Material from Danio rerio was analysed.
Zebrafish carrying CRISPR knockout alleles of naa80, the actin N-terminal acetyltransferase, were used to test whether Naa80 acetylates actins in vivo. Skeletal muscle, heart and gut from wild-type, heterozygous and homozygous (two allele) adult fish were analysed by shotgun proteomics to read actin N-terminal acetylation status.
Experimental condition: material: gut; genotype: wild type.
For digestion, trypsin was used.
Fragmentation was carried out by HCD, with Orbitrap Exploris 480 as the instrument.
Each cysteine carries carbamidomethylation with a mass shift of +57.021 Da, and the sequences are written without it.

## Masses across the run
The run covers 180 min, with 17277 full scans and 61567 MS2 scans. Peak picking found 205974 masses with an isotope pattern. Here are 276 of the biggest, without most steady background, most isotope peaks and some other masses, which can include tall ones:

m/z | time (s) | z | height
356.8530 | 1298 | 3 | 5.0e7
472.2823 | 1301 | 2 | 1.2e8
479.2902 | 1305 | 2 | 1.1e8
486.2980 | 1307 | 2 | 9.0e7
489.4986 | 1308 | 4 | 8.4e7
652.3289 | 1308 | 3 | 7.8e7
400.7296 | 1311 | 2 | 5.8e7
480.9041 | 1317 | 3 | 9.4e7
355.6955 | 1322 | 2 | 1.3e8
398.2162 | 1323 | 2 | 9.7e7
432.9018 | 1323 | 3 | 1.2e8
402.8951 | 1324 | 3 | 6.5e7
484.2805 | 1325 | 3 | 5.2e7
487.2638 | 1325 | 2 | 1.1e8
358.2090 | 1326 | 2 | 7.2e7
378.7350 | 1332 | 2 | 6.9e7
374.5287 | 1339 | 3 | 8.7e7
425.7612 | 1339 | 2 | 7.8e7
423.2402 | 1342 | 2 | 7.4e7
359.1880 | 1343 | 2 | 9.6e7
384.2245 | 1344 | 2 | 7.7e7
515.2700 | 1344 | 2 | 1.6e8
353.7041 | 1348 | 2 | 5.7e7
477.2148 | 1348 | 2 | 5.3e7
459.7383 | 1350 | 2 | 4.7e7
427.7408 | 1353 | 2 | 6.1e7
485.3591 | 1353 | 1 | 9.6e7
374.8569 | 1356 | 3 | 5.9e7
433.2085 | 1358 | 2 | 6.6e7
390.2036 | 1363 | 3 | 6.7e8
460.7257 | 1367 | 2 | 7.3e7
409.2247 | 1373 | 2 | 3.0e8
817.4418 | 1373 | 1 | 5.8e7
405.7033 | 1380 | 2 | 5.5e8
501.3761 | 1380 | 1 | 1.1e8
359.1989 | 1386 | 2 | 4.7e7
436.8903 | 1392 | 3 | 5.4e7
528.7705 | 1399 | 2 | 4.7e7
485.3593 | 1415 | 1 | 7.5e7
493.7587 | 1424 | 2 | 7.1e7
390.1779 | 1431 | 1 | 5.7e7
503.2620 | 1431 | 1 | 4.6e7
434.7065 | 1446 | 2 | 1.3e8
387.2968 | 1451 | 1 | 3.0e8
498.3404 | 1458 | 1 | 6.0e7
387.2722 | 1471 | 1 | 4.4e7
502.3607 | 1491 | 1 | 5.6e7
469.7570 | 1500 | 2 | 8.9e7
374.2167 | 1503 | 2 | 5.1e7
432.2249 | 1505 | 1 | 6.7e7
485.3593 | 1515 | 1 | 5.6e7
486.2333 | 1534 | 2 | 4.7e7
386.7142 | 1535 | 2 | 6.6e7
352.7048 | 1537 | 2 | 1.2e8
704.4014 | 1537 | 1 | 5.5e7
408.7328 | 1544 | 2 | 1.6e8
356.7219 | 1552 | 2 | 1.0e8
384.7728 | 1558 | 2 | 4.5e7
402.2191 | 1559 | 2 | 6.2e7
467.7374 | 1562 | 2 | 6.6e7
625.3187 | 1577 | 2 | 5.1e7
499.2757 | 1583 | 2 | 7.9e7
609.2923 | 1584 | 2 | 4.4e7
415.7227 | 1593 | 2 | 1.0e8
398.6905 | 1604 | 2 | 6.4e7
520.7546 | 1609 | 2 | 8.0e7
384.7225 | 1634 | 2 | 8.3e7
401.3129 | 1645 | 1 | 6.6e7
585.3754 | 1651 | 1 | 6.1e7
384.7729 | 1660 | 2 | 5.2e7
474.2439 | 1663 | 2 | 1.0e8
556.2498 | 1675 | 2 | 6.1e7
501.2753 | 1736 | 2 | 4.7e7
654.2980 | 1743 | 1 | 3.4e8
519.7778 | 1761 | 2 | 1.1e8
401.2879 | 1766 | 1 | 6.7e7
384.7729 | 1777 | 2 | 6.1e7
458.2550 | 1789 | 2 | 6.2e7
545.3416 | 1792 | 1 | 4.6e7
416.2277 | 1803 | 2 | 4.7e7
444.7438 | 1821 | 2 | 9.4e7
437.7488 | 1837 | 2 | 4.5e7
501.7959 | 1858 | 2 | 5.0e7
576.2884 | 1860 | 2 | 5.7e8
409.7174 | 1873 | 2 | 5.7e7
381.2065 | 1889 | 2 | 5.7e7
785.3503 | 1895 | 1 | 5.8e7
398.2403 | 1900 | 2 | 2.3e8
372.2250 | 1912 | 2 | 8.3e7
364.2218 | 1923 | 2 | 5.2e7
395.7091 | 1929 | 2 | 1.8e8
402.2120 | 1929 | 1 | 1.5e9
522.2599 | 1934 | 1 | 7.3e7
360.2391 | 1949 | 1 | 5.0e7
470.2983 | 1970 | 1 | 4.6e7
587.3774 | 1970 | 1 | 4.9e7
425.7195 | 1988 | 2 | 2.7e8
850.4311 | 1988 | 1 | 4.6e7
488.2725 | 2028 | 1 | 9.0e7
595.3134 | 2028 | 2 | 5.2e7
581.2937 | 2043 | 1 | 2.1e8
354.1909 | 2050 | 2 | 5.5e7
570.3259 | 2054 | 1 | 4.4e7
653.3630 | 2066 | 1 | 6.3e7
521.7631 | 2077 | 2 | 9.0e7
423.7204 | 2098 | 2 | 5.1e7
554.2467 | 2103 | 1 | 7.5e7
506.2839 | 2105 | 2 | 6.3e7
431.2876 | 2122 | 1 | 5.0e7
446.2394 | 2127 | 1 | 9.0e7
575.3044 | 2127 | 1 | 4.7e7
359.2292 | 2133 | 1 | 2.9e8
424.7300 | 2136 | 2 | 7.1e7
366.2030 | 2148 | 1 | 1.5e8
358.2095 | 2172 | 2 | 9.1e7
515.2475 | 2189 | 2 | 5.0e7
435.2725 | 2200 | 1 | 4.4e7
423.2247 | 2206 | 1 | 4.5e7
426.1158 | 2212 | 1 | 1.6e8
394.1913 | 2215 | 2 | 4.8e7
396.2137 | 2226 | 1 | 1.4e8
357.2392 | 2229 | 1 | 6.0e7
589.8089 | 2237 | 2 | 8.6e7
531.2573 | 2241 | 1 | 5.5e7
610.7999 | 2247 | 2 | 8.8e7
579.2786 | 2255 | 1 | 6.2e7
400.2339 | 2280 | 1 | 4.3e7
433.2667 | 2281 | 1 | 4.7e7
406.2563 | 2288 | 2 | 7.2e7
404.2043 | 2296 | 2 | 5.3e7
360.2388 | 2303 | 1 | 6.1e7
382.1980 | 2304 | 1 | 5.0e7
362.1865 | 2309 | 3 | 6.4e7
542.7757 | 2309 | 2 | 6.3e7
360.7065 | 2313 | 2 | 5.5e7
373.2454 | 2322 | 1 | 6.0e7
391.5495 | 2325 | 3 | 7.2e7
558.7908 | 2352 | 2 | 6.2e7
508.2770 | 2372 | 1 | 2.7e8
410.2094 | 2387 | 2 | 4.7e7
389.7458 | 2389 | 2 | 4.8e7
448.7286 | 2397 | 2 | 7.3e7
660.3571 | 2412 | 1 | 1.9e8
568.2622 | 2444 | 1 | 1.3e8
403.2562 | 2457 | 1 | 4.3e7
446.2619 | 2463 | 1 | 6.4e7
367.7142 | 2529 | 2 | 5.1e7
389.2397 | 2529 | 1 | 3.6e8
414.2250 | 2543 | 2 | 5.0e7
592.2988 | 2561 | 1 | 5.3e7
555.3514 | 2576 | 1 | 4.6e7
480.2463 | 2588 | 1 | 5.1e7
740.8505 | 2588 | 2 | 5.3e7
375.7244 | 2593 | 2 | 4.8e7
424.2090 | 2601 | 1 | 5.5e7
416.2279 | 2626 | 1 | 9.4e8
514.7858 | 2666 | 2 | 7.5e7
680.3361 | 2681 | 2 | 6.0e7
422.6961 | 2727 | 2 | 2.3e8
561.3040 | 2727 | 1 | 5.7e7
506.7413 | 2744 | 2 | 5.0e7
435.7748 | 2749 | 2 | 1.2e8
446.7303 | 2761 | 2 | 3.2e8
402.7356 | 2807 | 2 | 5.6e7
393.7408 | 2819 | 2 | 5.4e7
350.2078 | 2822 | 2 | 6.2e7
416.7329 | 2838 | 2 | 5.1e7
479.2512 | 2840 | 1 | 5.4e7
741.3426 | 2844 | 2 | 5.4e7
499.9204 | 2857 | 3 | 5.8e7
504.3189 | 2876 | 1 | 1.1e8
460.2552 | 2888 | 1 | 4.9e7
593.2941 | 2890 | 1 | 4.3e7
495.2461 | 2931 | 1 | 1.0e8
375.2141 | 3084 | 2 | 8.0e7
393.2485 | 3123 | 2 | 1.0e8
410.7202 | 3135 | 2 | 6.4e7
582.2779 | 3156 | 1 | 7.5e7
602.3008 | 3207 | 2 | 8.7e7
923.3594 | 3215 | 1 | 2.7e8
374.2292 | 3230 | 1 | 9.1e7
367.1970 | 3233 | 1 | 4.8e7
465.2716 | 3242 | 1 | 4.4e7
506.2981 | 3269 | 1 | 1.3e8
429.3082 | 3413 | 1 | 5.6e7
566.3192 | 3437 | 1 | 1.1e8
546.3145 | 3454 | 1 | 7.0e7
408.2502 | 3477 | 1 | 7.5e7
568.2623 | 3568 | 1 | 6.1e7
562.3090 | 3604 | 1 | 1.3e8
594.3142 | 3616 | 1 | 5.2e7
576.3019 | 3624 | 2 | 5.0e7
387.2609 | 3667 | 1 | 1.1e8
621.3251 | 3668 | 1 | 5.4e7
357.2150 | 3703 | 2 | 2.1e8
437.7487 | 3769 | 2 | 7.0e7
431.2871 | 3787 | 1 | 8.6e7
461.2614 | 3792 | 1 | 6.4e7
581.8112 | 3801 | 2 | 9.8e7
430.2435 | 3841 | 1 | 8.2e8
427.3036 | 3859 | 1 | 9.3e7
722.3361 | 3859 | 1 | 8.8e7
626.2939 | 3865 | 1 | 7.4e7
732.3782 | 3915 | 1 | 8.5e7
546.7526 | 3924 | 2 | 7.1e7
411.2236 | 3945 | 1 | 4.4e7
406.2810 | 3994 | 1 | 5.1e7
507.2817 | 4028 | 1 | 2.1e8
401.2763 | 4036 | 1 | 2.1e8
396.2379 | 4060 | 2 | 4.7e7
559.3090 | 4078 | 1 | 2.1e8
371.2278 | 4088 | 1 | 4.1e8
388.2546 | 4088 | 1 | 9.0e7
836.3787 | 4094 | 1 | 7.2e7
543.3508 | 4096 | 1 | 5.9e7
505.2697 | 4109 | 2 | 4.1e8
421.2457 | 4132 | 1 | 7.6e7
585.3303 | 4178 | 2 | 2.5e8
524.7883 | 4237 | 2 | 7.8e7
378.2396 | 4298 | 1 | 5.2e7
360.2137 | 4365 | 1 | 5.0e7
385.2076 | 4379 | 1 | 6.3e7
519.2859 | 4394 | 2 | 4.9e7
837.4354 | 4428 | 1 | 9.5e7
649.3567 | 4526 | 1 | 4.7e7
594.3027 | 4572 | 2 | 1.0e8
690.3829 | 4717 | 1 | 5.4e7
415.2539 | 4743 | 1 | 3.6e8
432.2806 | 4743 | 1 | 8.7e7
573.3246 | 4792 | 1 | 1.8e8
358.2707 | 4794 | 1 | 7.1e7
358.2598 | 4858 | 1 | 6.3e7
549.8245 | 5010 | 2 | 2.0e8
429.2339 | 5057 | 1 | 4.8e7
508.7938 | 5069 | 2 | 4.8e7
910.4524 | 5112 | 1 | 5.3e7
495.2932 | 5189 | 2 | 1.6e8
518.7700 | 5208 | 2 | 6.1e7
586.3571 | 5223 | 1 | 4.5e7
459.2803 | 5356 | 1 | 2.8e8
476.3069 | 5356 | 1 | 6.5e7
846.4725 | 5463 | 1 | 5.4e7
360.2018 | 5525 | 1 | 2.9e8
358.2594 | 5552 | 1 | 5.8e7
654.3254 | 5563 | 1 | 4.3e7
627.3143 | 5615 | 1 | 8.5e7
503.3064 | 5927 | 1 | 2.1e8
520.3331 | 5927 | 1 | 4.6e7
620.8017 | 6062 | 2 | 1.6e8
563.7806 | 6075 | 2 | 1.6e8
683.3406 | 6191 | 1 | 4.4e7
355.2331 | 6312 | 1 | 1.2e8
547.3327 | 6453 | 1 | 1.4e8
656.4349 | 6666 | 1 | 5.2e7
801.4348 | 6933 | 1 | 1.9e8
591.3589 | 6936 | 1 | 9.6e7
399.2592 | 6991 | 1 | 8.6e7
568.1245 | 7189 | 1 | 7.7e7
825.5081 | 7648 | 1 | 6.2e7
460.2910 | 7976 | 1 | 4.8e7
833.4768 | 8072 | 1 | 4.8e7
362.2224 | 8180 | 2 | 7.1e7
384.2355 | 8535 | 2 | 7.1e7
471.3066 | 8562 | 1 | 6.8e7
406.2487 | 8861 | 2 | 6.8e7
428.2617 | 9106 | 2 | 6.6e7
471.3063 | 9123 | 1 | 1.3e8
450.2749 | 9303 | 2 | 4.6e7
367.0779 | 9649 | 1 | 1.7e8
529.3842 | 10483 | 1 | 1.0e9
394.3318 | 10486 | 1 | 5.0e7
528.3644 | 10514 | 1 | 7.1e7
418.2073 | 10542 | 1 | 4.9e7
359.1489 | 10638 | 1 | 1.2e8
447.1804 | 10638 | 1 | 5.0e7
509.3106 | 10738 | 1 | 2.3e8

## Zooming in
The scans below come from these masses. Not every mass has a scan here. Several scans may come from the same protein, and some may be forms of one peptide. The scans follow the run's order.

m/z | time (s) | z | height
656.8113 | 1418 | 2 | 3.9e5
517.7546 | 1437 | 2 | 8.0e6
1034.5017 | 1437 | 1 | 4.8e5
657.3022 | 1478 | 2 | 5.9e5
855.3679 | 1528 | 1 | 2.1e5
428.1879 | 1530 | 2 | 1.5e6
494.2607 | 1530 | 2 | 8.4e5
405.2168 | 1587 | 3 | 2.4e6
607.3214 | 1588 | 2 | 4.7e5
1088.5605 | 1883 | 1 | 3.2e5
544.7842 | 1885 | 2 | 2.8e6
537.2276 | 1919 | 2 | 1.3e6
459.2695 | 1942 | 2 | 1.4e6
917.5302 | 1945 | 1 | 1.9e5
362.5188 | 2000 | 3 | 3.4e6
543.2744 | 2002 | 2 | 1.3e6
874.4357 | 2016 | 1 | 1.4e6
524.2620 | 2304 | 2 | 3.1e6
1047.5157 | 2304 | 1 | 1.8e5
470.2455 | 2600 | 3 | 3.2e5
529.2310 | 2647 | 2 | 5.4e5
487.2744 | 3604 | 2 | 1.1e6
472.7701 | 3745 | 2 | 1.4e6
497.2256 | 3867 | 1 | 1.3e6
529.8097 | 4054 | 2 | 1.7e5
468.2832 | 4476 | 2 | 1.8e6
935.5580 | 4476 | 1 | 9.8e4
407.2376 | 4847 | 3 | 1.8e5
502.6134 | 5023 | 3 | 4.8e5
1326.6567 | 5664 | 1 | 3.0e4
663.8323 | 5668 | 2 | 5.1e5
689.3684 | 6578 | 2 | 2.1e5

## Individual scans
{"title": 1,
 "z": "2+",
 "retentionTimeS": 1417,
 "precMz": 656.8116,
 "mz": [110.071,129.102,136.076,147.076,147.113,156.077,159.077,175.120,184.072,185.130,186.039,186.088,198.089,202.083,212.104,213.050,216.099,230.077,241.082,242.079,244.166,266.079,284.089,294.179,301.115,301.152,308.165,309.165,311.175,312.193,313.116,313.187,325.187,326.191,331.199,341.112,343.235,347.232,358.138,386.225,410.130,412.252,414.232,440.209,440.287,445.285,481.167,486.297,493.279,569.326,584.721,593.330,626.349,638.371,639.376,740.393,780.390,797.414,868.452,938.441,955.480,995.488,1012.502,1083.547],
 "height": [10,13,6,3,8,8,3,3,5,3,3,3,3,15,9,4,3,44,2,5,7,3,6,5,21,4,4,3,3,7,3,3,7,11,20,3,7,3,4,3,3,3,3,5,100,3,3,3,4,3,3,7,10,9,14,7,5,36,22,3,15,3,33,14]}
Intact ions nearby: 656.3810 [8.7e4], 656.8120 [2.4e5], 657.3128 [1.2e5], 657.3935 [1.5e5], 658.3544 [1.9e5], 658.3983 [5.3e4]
Explained peaks: 147.113 [y1 +K], 343.235 [y3 +PV], 440.287 [y4 +P], 569.326 [y5 +E], 626.349 [y6 +G], 740.393 [y7 +N], 797.414 [y8 +G], 868.452 [y9 +A], 955.480 [y10 +S], 1012.502 [y11 +G], 1083.547 [y12 +A], 230.077 [b2 +ND], 301.115 [b3 +A], 358.138 [b4 +G], 129.102 [y1-H2O], 780.390 [y8-NH3], 938.441 [y10-NH3], 995.488 [y11-NH3], 213.050 [b2-NH3], 284.089 [b3-NH3], 341.112 [b4-NH3], 202.083 [a2], 159.077 [internal SA], 198.089 [internal AGS-H2O], 216.099 [internal AGS], 294.179 [internal PPV]
What it could be:
1) NDAGSAGNGEPPVK - very high

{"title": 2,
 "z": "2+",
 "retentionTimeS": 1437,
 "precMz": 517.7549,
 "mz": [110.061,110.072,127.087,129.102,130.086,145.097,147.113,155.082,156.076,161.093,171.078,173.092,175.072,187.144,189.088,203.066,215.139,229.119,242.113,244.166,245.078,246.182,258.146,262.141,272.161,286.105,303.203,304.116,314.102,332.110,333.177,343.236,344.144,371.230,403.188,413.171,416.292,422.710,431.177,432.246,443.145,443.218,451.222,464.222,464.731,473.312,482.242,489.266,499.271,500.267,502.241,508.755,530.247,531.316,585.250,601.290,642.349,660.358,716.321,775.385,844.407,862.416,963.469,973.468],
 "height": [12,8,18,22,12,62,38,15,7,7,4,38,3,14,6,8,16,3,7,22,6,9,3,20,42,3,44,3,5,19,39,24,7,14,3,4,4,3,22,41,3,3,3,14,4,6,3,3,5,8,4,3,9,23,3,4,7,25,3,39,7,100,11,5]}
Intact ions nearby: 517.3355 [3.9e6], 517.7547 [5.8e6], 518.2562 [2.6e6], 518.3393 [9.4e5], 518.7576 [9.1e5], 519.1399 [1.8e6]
Explained peaks: 147.113 [y1 +K], 262.141 [y2 +D], 333.177 [y3 +A], 432.246 [y4 +V], 531.316 [y5 +V], 660.358 [y6 +E], 775.385 [y7 +D], 862.416 [y8 +S], 963.469 [y9 +T], 173.092 [b2 +AT], 129.102 [y1-H2O], 130.086 [y1-NH3], 642.349 [y6-H2O], 844.407 [y8-H2O], 422.710 [y8-H2O 2+], 155.082 [b2-H2O], 242.113 [b3-H2O], 585.250 [b6-H2O], 145.097 [a2], 161.093 [internal TS-CO], 171.078 [internal TS-H2O], 175.072 [internal SD-CO], 189.088 [internal TS], 203.066 [internal SD], 229.119 [internal EV], 245.078 [internal DE], 286.105 [internal TSD-H2O], 304.116 [internal TSD], 332.110 [internal SDE], 344.144 [internal DEV], 431.177 [internal SDEV]
What it could be:
1) ATSDEVVADK - very high

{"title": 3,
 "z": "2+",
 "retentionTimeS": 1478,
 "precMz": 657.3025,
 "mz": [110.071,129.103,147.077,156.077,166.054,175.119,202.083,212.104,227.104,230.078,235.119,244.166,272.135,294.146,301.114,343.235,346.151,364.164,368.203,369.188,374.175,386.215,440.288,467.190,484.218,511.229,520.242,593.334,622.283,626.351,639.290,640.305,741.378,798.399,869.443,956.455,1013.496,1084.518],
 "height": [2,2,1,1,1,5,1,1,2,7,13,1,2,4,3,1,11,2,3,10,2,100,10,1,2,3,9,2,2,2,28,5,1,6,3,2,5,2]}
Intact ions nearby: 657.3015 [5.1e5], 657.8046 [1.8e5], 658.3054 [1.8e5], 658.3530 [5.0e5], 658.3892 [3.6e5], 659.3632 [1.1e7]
Relative to scan 1, this peptide measures about 0.98 Da heavier. Recurring here: that scan's b2, b3, y3, y4 and y6. Moved by the same mass: scan 1's y7 to 741.378, y8 to 798.399, y9 to 869.443, y10 to 956.455, y11 to 1013.496.
Explained peaks: 343.235 [y3 +PVK], 440.288 [y4 +P], 626.351 [y6 +GE], 741.378 [y7 +N[Deamidated]], 798.399 [y8 +G], 869.443 [y9 +A], 956.455 [y10 +S], 1013.496 [y11 +G], 1084.518 [y12 +A], 230.078 [b2 +ND], 301.114 [b3 +A], 129.103 [y1-H2O], 202.083 [a2]
What it could be:
1) NDAGSAGN[Deamidated]GEPPVK - very high

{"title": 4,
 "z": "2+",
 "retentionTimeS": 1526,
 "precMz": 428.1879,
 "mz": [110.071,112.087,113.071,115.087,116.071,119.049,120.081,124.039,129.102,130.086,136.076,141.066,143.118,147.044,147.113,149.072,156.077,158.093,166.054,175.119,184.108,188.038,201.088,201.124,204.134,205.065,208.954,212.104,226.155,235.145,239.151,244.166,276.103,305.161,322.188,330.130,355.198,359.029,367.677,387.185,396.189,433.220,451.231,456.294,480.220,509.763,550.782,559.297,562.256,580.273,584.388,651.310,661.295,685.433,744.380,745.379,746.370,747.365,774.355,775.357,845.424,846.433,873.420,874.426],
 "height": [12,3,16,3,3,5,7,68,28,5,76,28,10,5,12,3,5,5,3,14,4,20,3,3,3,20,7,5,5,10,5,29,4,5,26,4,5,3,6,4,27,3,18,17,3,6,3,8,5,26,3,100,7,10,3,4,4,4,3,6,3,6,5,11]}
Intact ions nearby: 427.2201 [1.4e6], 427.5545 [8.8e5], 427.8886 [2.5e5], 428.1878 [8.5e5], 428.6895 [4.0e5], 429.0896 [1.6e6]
Explained peaks: 175.119 [y1 +R], 322.188 [y2 +F], 451.231 [y3 +E], 580.273 [y4 +E], 651.310 [y5 +A], 205.065 [b2 +GM[Oxidation]], 276.103 [b3 +A], 158.093 [y1-NH3], 305.161 [y2-NH3], 433.220 [y3-H2O], 141.066 [b2-CH4SO], 212.104 [b3-CH4SO], 396.189 [p-CH4SO 2+], 330.130 [internal AEE], 112.087 [imm R-NH3], 120.081 [imm F]
What it could be:
1) GM[Oxidation]AEEFR - very high

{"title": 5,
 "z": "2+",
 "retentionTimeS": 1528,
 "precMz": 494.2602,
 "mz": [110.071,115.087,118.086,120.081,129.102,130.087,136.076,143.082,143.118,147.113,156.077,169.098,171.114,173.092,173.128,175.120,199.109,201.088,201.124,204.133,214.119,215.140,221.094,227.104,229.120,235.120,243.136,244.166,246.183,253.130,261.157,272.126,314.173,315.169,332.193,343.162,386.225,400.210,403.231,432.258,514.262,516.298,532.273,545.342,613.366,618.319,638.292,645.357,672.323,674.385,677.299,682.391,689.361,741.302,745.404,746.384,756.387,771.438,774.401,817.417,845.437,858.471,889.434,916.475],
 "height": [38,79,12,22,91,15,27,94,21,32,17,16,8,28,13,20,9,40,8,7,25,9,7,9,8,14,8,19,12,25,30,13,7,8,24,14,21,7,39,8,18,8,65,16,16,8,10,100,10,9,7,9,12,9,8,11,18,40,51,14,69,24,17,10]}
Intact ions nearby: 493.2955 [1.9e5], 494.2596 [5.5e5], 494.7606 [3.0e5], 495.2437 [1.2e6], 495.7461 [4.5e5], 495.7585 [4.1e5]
Explained peaks: 147.113 [y1 +K], 204.133 [y2 +G], 261.157 [y3 +G], 332.193 [y4 +A], 403.231 [y5 +A], 532.273 [y6 +E], 645.357 [y7 +I], 774.401 [y8 +E], 845.437 [y9 +A], 916.475 [y10 +A], 143.082 [b2 +AA], 214.119 [b3 +A], 343.162 [b4 +E], 129.102 [y1-H2O], 130.087 [y1-NH3], 315.169 [y4-NH3], 514.262 [y6-H2O], 756.387 [y8-H2O], 115.087 [a2], 173.092 [internal AE-CO], 201.088 [internal AE], 215.140 [internal EI-CO], 243.136 [internal EI], 272.126 [internal AAE], 314.173 [internal AEI]
What it could be:
1) AAAEIEAAGGK - very high

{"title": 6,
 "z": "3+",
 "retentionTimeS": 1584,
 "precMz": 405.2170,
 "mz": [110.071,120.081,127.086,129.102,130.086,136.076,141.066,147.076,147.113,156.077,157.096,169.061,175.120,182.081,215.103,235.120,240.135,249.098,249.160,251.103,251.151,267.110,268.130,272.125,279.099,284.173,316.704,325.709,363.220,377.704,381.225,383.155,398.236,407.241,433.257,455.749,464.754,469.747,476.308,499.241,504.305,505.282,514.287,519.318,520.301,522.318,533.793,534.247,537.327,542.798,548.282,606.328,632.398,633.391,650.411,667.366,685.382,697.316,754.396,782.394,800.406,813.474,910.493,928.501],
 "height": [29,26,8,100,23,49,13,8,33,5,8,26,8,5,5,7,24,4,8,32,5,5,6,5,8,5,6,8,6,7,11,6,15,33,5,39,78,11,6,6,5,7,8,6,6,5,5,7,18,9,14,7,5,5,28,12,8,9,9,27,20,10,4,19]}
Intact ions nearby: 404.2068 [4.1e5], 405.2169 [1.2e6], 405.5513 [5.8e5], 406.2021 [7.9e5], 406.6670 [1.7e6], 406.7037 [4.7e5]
Explained peaks: 147.113 [y1 +K], 284.173 [y2 +H], 381.225 [y3 +P], 537.327 [y4 +R], 650.411 [y5 +I], 325.709 [y5 2+], 813.474 [y6 +Y], 407.241 [y6 2+], 928.501 [y7 +D], 464.754 [y7 2+], 514.287 [y8 2+ +V], 542.798 [y9 2+ +G], 129.102 [y1-H2O], 130.086 [y1-NH3], 519.318 [y4-H2O], 520.301 [y4-NH3], 910.493 [y7-H2O], 455.749 [y7-H2O 2+], 505.282 [y8-H2O 2+], 533.793 [y9-H2O 2+], 169.061 [b2-H2O], 268.130 [b3-H2O], 383.155 [b4-H2O], 157.096 [internal GV], 215.103 [internal VD], 235.120 [internal PH], 251.103 [internal DY-CO], 272.125 [internal GVD], 279.099 [internal DY], 433.257 [internal YIR], 504.305 [internal IRPH], 548.282 [internal DYIR], 110.071 [imm H], 136.076 [imm Y]
What it could be:
1) EGVDYIRPHK - very high

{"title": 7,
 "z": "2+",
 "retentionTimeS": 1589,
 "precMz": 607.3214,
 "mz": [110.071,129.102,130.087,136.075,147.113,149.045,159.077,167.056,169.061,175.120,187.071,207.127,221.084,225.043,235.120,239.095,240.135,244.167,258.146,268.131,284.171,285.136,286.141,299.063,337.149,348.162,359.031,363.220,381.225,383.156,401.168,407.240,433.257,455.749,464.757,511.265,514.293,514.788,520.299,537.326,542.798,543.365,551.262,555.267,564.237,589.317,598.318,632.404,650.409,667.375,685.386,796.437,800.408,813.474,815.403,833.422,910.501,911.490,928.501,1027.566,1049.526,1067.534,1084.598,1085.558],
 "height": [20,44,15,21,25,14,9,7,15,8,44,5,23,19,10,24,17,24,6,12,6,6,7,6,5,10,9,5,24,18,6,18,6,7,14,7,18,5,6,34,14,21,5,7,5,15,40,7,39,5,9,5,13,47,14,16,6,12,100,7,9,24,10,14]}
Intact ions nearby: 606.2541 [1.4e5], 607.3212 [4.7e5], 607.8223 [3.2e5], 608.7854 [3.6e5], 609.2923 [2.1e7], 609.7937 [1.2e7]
The same neutral mass as scan 6, in a different charge state and at about the same time. Shared peaks include that scan's y4, y5, y6, y6 2+, y7, y7 2+, y8 2+ and y9 2+.
Explained peaks: 147.113 [y1 +K], 284.171 [y2 +H], 381.225 [y3 +P], 537.326 [y4 +R], 650.409 [y5 +I], 813.474 [y6 +Y], 407.240 [y6 2+], 928.501 [y7 +D], 464.757 [y7 2+], 1027.566 [y8 +V], 514.293 [y8 2+], 1084.598 [y9 +G], 542.798 [y9 2+], 187.071 [b2 +EG], 286.141 [b3 +V], 401.168 [b4 +D], 564.237 [b5 +Y], 833.422 [b7 +IR], 1067.534 [b9 +PH], 129.102 [y1-H2O], 130.087 [y1-NH3], 520.299 [y4-NH3], 796.437 [y6-NH3], 910.501 [y7-H2O], 455.749 [y7-H2O 2+], 169.061 [b2-H2O], 268.131 [b3-H2O], 383.156 [b4-H2O], 815.403 [b7-H2O], 1049.526 [b9-H2O], 159.077 [a2], 258.146 [a3], 598.318 [p-H2O 2+], 235.120 [internal PH], 433.257 [internal YIR], 110.071 [imm H], 136.075 [imm Y]
What it could be:
1) EGVDYIRPHK - very high

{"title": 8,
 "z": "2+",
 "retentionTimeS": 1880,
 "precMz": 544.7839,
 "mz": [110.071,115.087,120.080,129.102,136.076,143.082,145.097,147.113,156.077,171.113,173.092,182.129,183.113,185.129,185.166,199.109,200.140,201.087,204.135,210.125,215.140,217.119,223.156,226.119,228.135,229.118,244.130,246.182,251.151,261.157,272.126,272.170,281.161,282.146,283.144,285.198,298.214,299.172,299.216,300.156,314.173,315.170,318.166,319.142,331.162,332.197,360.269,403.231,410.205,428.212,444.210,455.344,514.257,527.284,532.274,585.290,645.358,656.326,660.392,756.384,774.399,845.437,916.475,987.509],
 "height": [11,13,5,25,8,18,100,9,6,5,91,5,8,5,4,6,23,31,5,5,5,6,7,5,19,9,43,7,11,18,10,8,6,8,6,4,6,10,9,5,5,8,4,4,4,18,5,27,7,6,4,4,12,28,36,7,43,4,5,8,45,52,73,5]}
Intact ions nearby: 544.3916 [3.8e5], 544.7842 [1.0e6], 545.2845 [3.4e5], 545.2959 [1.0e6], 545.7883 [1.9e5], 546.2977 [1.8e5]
Relative to scan 5, this peptide measures about 101.05 Da heavier. The peaks in common include that scan's y3, y4, y5, y6, y7, y8, y9 and y10. Moved by the same mass: that scan's b2 to 244.130 (b3 here), b3 to 315.170 (b4 here), b4 to 444.210 (b5 here).
Explained peaks: 147.113 [y1 +K], 204.135 [y2 +G], 261.157 [y3 +G], 332.197 [y4 +A], 403.231 [y5 +A], 532.274 [y6 +E], 645.358 [y7 +I], 774.399 [y8 +E], 845.437 [y9 +A], 916.475 [y10 +A], 987.509 [y11 +A], 173.092 [b2 +TA], 244.130 [b3 +A], 315.170 [b4 +A], 444.210 [b5 +E], 129.102 [y1-H2O], 756.384 [y8-H2O], 226.119 [b3-H2O], 145.097 [a2], 115.087 [internal AA-CO], 143.082 [internal AA], 201.087 [internal AE], 272.126 [internal AAE], 314.173 [internal AEI]
What it could be:
1) TAAAEIEAAGGK - very high

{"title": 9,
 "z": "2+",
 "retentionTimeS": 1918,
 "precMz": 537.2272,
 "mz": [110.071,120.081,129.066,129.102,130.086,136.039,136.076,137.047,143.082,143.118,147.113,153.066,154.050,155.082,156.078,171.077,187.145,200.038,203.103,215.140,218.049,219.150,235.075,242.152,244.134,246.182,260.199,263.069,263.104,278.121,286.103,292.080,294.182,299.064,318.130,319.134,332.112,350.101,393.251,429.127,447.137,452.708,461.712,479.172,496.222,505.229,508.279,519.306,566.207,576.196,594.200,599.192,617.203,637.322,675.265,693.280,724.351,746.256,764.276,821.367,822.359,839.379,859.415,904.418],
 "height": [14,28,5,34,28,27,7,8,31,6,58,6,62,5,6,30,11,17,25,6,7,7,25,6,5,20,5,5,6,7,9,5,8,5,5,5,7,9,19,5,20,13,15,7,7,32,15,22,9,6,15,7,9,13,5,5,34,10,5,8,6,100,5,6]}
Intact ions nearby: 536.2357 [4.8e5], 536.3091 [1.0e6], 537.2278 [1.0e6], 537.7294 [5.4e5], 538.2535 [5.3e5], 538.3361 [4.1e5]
Explained peaks: 147.113 [y1 +K], 246.182 [y2 +V], 393.251 [y3 +F], 508.279 [y4 +D], 637.322 [y5 +E], 724.351 [y6 +S], 839.379 [y7 +D], 235.075 [b2 +SM[Oxidation]], 350.101 [b3 +D], 129.102 [y1-H2O], 130.086 [y1-NH3], 821.367 [y7-H2O], 822.359 [y7-NH3], 171.077 [b2-CH4SO], 286.103 [b3-CH4SO], 617.203 [b6-CH4SO], 764.276 [b7-CH4SO], 505.229 [p-CH4SO 2+], 332.112 [internal DSE], 447.137 [internal DSED], 120.081 [imm F]
What it could be:
1) SM[Oxidation]DSEDFVK - very high

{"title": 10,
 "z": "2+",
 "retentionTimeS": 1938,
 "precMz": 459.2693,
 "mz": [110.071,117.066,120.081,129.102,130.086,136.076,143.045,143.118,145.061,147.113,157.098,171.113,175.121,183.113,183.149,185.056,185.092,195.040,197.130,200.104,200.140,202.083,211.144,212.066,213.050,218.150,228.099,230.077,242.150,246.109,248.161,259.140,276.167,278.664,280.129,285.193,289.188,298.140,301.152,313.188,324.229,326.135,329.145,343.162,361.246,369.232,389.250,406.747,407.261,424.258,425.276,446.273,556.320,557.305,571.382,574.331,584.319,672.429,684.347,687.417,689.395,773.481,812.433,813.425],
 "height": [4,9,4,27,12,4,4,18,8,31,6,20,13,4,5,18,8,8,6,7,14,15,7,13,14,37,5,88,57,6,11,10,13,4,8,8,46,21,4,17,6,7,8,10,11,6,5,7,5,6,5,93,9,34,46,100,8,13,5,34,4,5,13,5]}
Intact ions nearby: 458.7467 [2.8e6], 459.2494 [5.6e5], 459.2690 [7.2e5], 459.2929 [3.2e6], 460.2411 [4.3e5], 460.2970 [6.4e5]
Explained peaks: 147.113 [y1 +K], 248.161 [y2 +T], 361.246 [y3 +L], 571.382 [y5 +PI], 672.429 [y6 +T], 773.481 [y7 +T], 145.061 [b2 +SG], 246.109 [b3 +T], 129.102 [y1-H2O], 130.086 [y1-NH3], 406.747 [y8-H2O 2+], 228.099 [b3-H2O], 329.145 [b4-H2O], 117.066 [a2]
What it could be:
1) SGTTPILTK - very high

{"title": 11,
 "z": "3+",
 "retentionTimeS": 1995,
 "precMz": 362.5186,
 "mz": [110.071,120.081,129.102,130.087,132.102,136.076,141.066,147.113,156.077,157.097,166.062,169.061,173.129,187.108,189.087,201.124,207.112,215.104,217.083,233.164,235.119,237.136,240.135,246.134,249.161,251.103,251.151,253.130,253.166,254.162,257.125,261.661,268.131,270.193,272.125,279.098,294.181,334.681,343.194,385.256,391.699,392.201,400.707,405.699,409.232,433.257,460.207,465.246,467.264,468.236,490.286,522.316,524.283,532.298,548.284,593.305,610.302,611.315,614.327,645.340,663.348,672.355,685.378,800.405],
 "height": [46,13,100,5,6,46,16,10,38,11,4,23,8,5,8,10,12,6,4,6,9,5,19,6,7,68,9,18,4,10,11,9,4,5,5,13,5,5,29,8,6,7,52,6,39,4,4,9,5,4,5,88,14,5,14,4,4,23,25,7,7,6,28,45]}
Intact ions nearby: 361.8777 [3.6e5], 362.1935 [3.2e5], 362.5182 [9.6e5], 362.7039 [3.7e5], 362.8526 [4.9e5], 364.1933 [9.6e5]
Against scan 7, this peptide measures about 128.09 Da lighter. Shifted by that mass: scan 7's y2 to 156.077 (y1 here), y3 to 253.130 (y2 here), y4 to 409.232 (y3 here), y5 to 522.316 (y4 here), y6 to 685.378 (y5 here).
Explained peaks: 156.077 [y1 +H], 253.130 [y2 +P], 409.232 [y3 +R], 522.316 [y4 +I], 261.661 [y4 2+], 685.378 [y5 +Y], 343.194 [y5 2+], 800.405 [y6 +D], 400.707 [y6 2+], 235.119 [y2-H2O], 392.201 [y3-NH3], 334.681 [y5-NH3 2+], 391.699 [y6-H2O 2+], 169.061 [b2-H2O], 268.131 [b3-H2O], 129.102 [internal GV-CO], 157.097 [internal GV], 187.108 [internal VD-CO], 215.104 [internal VD], 251.103 [internal DY-CO], 254.162 [internal RP], 270.193 [internal IR], 272.125 [internal GVD], 279.098 [internal DY], 433.257 [internal YIR], 548.284 [internal DYIR], 110.071 [imm H], 136.076 [imm Y]
What it could be:
1) EGVDYIRPH - very high

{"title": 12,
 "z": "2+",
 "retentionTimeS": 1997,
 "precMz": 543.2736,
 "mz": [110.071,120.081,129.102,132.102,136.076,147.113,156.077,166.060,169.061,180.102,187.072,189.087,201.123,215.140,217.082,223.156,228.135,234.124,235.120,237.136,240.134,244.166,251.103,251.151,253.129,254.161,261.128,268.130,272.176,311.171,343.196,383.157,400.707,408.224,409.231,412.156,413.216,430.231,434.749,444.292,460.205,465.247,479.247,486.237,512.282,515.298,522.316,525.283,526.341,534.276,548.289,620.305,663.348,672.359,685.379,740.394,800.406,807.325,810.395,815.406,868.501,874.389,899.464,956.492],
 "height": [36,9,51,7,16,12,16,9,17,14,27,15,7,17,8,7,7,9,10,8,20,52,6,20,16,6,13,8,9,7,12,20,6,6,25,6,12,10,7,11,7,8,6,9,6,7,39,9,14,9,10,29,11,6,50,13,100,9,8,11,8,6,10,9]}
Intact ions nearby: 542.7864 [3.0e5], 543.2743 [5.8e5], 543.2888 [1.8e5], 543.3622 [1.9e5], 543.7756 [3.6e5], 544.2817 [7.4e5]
The same neutral mass as scan 11, at another charge and at about the same time. Shared peaks include scan 11's y1, y2, y3, y4, y5, y5 2+, y6 and y6 2+.
Explained peaks: 156.077 [y1 +H], 253.129 [y2 +P], 409.231 [y3 +R], 522.316 [y4 +I], 685.379 [y5 +Y], 343.196 [y5 2+], 800.406 [y6 +D], 400.707 [y6 2+], 956.492 [y8 +GV], 187.072 [b2 +EG], 235.120 [y2-H2O], 169.061 [b2-H2O], 268.130 [b3-H2O], 383.157 [b4-H2O], 815.406 [b7-H2O], 254.161 [internal RP], 110.071 [imm H], 136.076 [imm Y]
What it could be:
1) EGVDYIRPH - very high

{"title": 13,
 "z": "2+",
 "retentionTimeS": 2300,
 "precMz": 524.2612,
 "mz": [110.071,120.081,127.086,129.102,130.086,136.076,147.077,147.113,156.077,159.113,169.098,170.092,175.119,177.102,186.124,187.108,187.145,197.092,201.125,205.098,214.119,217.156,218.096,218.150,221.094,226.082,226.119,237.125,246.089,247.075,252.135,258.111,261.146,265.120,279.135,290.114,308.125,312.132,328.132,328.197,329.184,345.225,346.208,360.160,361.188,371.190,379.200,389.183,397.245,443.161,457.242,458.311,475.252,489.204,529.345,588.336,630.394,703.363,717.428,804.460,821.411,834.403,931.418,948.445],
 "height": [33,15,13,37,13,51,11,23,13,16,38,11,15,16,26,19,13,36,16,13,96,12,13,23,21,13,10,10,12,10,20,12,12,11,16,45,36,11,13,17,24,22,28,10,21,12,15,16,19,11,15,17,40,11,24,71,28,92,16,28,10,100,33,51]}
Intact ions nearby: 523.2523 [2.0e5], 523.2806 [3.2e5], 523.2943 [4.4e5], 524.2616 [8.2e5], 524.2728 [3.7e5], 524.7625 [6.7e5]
Explained peaks: 147.113 [y1 +K], 218.150 [y2 +A], 346.208 [y3 +Q], 475.252 [y4 +E], 588.336 [y5 +L], 703.363 [y6 +D], 834.403 [y7 +M], 948.445 [y8 +N], 214.119 [b2 +VN], 129.102 [y1-H2O], 130.086 [y1-NH3], 201.125 [y2-NH3], 328.197 [y3-H2O], 329.184 [y3-NH3], 457.242 [y4-H2O], 931.418 [y8-NH3], 197.092 [b2-NH3], 328.132 [b3-NH3], 443.161 [b4-NH3], 186.124 [a2], 218.096 [internal NM-CO], 246.089 [internal NM], 247.075 [internal MD], 258.111 [internal EQ], 360.160 [internal MDL], 371.190 [internal LEQ], 489.204 [internal MDLE]
What it could be:
1) VNMDLEQAK - very high

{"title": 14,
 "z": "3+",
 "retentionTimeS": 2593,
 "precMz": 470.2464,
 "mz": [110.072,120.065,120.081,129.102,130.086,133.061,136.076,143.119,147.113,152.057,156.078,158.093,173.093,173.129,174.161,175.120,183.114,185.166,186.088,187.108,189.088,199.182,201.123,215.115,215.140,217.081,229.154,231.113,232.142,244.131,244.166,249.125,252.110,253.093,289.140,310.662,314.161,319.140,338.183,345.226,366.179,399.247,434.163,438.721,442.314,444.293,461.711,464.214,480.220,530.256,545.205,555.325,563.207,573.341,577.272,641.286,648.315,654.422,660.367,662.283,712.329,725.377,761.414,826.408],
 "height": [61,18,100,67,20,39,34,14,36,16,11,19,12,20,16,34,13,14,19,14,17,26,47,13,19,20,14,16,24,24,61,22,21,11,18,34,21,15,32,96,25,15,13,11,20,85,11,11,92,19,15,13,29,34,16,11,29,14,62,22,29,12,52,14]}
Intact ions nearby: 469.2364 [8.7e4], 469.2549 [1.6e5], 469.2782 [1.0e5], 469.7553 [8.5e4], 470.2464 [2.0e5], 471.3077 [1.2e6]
Explained peaks: 175.120 [y1 +R], 232.142 [y2 +G], 345.226 [y3 +I], 444.293 [y4 +V], 573.341 [y5 +E], 660.367 [y6 +S], 761.414 [y7 +T], 366.179 [b3 +DIH], 480.220 [b4 +N], 577.272 [b5 +P], 289.140 [b5 2+], 648.315 [b6 +A], 158.093 [y1-NH3], 215.115 [y2-NH3], 555.325 [y5-H2O], 201.123 [a2], 338.183 [a3], 173.093 [internal AT], 189.088 [internal TS], 217.081 [internal SE], 252.110 [internal HN], 110.072 [imm H]
What it could be:
1) DIHNPATSEVIGR - very high

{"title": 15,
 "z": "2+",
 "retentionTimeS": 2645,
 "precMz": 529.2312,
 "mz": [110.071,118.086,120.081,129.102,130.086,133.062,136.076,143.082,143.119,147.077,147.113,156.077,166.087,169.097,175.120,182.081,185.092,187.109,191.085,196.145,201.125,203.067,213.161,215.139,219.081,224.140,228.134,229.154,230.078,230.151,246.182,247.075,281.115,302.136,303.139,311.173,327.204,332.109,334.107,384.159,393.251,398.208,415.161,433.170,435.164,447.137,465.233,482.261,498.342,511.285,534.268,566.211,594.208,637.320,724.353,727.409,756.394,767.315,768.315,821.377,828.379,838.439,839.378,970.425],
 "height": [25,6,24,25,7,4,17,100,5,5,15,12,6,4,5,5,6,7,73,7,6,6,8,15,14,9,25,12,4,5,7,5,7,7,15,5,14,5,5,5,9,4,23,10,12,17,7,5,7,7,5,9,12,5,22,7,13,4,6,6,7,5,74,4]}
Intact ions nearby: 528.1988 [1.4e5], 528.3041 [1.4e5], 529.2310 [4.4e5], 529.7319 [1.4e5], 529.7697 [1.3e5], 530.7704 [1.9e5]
Against scan 9, the neutral mass is about 15.99 Da lighter. Shared peaks include that scan's y1, y2, y3, y5, y6 and y7. Shifted by that mass: scan 9's b2 to 219.081, b3 to 334.107.
Explained peaks: 147.113 [y1 +K], 246.182 [y2 +V], 393.251 [y3 +F], 637.320 [y5 +ED], 724.353 [y6 +S], 839.378 [y7 +D], 970.425 [y8 +M], 219.081 [b2 +SM], 334.107 [b3 +D], 129.102 [y1-H2O], 130.086 [y1-NH3], 229.154 [y2-NH3], 821.377 [y7-H2O], 191.085 [a2], 332.109 [internal DSE], 447.137 [internal DSED], 120.081 [imm F]
What it could be:
1) SMDSEDFVK - very high

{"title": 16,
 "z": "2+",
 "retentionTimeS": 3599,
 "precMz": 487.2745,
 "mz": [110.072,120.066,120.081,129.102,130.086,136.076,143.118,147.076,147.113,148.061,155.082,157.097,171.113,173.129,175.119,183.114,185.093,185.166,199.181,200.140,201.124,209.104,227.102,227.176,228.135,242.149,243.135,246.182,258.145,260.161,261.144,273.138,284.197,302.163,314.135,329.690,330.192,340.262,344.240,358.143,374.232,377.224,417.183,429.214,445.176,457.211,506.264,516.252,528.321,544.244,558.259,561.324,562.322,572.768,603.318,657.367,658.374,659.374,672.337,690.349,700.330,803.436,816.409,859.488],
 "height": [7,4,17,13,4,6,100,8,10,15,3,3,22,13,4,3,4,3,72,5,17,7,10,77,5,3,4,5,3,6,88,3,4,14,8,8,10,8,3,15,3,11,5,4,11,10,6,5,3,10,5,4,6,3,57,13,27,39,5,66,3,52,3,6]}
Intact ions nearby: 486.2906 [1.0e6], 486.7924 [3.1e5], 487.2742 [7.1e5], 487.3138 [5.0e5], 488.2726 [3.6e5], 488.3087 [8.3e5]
Explained peaks: 147.113 [y1 +K], 246.182 [y2 +V], 377.224 [y3 +M], 506.264 [y4 +E], 603.318 [y5 +P], 302.163 [y5 2+], 690.349 [y6 +S], 803.436 [y7 +I], 171.113 [b2 +GI], 284.197 [b3 +I], 129.102 [y1-H2O], 130.086 [y1-NH3], 672.337 [y6-H2O], 143.118 [a2], 314.135 [internal SPE], 358.143 [internal PEM], 445.176 [internal SPEM], 457.211 [internal PEMV]
What it could be:
1) GIISPEMVK - very high

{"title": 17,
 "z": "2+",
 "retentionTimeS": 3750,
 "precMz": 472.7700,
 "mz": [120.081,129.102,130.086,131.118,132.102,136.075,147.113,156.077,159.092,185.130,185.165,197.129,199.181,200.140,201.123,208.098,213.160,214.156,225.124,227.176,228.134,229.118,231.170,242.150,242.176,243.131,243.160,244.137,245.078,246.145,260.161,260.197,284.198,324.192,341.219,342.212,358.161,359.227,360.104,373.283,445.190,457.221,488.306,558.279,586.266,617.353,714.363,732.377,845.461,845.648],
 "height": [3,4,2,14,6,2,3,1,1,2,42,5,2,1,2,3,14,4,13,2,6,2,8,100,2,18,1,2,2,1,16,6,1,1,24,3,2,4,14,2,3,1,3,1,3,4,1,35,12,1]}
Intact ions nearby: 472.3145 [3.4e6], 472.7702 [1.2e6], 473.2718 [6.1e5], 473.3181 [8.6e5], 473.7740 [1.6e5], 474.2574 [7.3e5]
Explained peaks: 147.113 [y1 +K], 260.197 [y2 +L], 373.283 [y3 +I], 488.306 [y4 +D], 617.353 [y5 +E], 732.377 [y6 +D], 845.461 [y7 +I], 213.160 [b2 +VI], 129.102 [y1-H2O], 130.086 [y1-NH3], 714.363 [y6-H2O], 185.165 [a2], 358.161 [internal IDE], 360.104 [internal DED]
What it could be:
1) VIDEDILK - very high

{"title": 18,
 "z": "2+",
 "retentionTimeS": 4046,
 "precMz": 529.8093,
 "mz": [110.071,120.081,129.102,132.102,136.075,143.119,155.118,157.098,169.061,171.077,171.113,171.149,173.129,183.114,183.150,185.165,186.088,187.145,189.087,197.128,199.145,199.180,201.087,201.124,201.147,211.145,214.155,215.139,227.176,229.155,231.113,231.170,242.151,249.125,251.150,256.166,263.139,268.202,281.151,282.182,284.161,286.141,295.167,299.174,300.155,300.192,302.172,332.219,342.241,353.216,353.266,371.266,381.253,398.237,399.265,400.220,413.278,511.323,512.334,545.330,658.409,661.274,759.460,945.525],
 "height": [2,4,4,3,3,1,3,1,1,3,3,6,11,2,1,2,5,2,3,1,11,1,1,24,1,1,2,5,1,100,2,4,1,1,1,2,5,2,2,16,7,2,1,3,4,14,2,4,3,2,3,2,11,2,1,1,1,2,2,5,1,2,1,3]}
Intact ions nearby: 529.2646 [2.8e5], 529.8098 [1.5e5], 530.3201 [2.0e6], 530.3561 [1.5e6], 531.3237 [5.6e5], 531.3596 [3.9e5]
Explained peaks: 545.330 [y5], 658.409 [y6 +L], 759.460 [y7 +T], 945.525 [y9 +GE], 171.113 [b2 +LG], 300.155 [b3 +E], 129.102 [y1-H2O], 143.119 [a2]
What it could be:
1) LGETLPSLTK - moderate

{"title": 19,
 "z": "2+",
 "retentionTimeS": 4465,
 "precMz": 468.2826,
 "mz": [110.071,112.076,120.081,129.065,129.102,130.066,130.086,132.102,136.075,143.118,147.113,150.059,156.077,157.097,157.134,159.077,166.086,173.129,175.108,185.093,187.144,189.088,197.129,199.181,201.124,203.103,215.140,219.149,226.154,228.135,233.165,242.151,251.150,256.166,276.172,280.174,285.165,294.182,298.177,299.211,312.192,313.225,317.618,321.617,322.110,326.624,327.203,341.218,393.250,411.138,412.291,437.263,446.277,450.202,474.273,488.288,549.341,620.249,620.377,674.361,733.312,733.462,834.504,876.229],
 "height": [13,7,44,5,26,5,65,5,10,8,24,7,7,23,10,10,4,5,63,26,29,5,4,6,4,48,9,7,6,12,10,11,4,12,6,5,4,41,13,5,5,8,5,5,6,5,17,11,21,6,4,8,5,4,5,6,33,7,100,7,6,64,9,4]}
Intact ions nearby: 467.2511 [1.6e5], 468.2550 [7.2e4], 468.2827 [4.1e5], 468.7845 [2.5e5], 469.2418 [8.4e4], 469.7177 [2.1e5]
Explained peaks: 147.113 [y1 +K], 294.182 [y2 +F], 393.250 [y3 +V], 549.341 [y5 +GV], 620.377 [y6 +A], 733.462 [y7 +I], 834.504 [y8 +T], 203.103 [b2 +TT], 129.102 [y1-H2O], 130.086 [y1-NH3], 276.172 [y2-H2O], 185.093 [b2-H2O], 298.177 [b3-H2O], 175.108 [a2], 129.065 [internal AG], 157.097 [internal GV], 187.144 [internal TI-CO], 197.129 [internal TI-H2O], 215.140 [internal TI], 228.135 [internal AGV], 242.151 [internal IAG], 256.166 [internal GVV], 327.203 [internal AGVV], 341.218 [internal IAGV], 120.081 [imm F]
What it could be:
1) TTIAGVVFK - very high

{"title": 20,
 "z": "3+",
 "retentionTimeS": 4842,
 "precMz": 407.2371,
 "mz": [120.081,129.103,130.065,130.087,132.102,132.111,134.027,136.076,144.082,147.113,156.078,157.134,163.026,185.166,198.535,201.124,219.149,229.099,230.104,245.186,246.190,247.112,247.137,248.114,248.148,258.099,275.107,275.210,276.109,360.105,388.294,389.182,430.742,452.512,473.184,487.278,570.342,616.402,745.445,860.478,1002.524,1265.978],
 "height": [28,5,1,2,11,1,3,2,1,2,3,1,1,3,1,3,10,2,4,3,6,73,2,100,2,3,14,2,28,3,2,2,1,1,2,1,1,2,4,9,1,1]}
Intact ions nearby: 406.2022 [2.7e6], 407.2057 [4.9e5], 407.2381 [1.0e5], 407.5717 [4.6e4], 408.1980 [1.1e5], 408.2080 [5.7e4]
Explained peaks: 147.113 [y1 +K], 275.210 [y2 +K], 388.294 [y3 +L], 616.402 [y5 +DI], 745.445 [y6 +E], 860.478 [y7 +D], 430.742 [y7 2+], 487.278 [y8 2+ +I], 129.103 [y1-H2O], 130.087 [y1-NH3], 219.149 [a2], 120.081 [imm F]
What it could be:
1) FVIDEDILKK - very high

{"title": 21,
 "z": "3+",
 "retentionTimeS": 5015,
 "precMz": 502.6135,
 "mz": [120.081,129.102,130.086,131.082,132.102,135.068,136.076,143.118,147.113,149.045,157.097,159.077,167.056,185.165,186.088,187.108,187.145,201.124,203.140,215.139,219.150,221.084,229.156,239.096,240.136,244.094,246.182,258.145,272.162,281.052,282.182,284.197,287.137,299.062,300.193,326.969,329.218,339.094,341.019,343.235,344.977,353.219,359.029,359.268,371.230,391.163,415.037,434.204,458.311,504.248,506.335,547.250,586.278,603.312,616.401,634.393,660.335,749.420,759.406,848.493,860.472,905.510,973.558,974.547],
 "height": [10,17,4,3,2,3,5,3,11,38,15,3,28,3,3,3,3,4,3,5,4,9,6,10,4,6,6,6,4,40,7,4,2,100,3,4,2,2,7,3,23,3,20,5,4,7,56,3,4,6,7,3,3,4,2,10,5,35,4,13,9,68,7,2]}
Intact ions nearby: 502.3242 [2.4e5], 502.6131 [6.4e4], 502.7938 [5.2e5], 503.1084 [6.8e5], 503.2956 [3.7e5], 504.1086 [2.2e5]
Against scan 20, the neutral mass is about 286.13 Da heavier. The peaks in common include that scan's y1, y5 and y7.
Explained peaks: 147.113 [y1 +K], 616.401 [y5], 860.472 [y7 +DE], 973.558 [y8 +I], 159.077 [b2 +TG], 287.137 [b3 +Q], 434.204 [b4 +F], 129.102 [y1-H2O], 130.086 [y1-NH3], 300.193 [y5-NH3 2+], 131.082 [a2], 120.081 [imm F]
What it could be:
1) TGQFVIDEDILKK - high

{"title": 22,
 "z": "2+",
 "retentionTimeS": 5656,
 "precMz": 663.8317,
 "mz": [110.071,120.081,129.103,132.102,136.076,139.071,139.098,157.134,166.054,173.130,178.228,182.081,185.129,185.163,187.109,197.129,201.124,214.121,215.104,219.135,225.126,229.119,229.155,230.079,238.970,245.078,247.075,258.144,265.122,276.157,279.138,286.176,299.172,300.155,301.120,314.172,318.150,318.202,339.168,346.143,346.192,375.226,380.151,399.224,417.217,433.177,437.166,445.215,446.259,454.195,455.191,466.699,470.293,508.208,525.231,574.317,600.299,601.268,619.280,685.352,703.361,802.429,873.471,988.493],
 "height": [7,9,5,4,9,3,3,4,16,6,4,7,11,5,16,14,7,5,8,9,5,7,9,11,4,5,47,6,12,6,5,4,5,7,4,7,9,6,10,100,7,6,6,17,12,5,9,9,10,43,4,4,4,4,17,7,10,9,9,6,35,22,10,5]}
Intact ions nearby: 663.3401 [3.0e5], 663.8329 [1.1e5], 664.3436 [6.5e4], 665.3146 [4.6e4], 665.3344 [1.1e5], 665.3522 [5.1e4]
Explained peaks: 276.157 [y2 +EK], 375.226 [y3 +V], 446.259 [y4 +A], 574.317 [y5 +Q], 703.361 [y6 +E], 802.429 [y7 +V], 873.471 [y8 +A], 988.493 [y9 +D], 225.126 [b2 +[Gln->pyro-Glu]-QI], 339.168 [b3 +N], 454.195 [b4 +D], 525.231 [b5 +A], 129.103 [y1-H2O], 258.144 [y2-H2O], 685.352 [y6-H2O], 437.166 [b4-NH3], 508.208 [b5-NH3], 197.129 [a2], 299.172 [internal QAV], 300.155 [internal AVE]
What it could be:
1) [Gln->pyro-Glu]-QINDAVEQAVEK - very high

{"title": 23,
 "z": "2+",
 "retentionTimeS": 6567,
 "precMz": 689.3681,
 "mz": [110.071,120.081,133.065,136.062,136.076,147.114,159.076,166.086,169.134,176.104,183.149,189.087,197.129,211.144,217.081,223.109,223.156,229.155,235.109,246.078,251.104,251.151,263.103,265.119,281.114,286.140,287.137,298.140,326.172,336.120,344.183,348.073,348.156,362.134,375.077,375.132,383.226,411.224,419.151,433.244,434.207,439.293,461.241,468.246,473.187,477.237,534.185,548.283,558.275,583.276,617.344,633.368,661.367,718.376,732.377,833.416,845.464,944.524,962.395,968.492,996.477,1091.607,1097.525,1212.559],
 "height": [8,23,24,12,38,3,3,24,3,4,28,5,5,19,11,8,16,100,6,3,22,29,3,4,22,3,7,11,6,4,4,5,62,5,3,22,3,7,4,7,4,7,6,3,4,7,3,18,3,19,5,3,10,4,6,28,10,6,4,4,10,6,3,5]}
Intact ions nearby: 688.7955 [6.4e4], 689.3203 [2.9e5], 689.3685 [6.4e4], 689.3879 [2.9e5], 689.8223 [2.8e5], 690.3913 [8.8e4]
Relative to scan 21, the neutral mass is about 128.10 Da lighter. Shared peaks include scan 21's b2, b3, b4 and y1. Shifted by that mass: that scan's y7 to 732.377 (y6 here), y8 to 845.464 (y7 here).
Explained peaks: 147.114 [y1 +K], 617.344 [y5], 732.377 [y6 +D], 845.464 [y7 +I], 944.524 [y8 +V], 1091.607 [y9 +F], 159.076 [b2 +TG], 287.137 [b3 +Q], 434.207 [b4 +F], 120.081 [imm F]
What it could be:
1) TGQFVIDEDILK - high

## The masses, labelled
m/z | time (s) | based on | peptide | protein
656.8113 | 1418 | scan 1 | NDAGSAGNGEPPVK | hsdl2
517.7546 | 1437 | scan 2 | ATSDEVVADK | psmb13a
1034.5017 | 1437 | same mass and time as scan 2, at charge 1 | ATSDEVVADK | psmb13a
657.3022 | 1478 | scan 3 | NDAGSAGN[Deamidated]GEPPVK | hsdl2
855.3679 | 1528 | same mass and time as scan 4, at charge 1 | GM[Oxidation]AEEFR | hsdl2
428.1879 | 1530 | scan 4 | GM[Oxidation]AEEFR | hsdl2
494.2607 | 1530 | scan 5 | AAAEIEAAGGK | hsdl2
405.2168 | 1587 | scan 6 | EGVDYIRPHK | psmb13a
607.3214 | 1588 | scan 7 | EGVDYIRPHK | psmb13a
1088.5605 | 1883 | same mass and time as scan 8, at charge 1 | TAAAEIEAAGGK | hsdl2
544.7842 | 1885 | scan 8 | TAAAEIEAAGGK | hsdl2
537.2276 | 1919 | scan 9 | SM[Oxidation]DSEDFVK | hsdl2
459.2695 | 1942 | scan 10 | SGTTPILTK | psmb13a
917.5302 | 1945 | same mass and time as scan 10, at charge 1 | SGTTPILTK | psmb13a
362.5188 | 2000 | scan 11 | EGVDYIRPH | psmb13a
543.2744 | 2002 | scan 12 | EGVDYIRPH | psmb13a
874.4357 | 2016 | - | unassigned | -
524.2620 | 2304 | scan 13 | VNMDLEQAK | psmb13a
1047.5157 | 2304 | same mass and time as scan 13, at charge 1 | VNMDLEQAK | psmb13a
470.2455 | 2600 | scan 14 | DIHNPATSEVIGR | aldh6a1
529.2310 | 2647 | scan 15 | SMDSEDFVK | hsdl2
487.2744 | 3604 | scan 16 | GIISPEMVK | hsdl2
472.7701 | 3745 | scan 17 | VIDEDILK | hsdl2
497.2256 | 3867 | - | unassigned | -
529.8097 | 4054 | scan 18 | LGETLPSLTK (uncertain) | aldh6a1, if the peptide is right
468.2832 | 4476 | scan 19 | TTIAGVVFK | psmb13a
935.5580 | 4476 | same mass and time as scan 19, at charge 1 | TTIAGVVFK | psmb13a
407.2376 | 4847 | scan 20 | FVIDEDILKK | hsdl2
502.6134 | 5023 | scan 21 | TGQFVIDEDILKK | hsdl2
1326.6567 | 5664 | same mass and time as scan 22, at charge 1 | [Gln->pyro-Glu]-QINDAVEQAVEK | hsdl2
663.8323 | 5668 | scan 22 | [Gln->pyro-Glu]-QINDAVEQAVEK | hsdl2
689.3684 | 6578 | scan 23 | TGQFVIDEDILK | hsdl2

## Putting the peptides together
- Scans 1, 3, 4, 5, 8, 9, 15, 16, 17, 20, 21, 22 and 23: 11 peptides of Hydroxysteroid dehydrogenase-like protein 2 (hsdl2, Q6P5L8). These scans cover residues 56-67, 80-91, 181-187, 239-251, 316-324, 348-361 and 367-375 of its 415 residues.
- Scans 2, 6, 7, 10, 11, 12, 13 and 19: 6 peptides of Proteasome subunit beta (psmb13a, Q1LWY1). These scans cover residues 45-53, 64-73, 188-196, 225-234 and 250-258 of its 281 residues.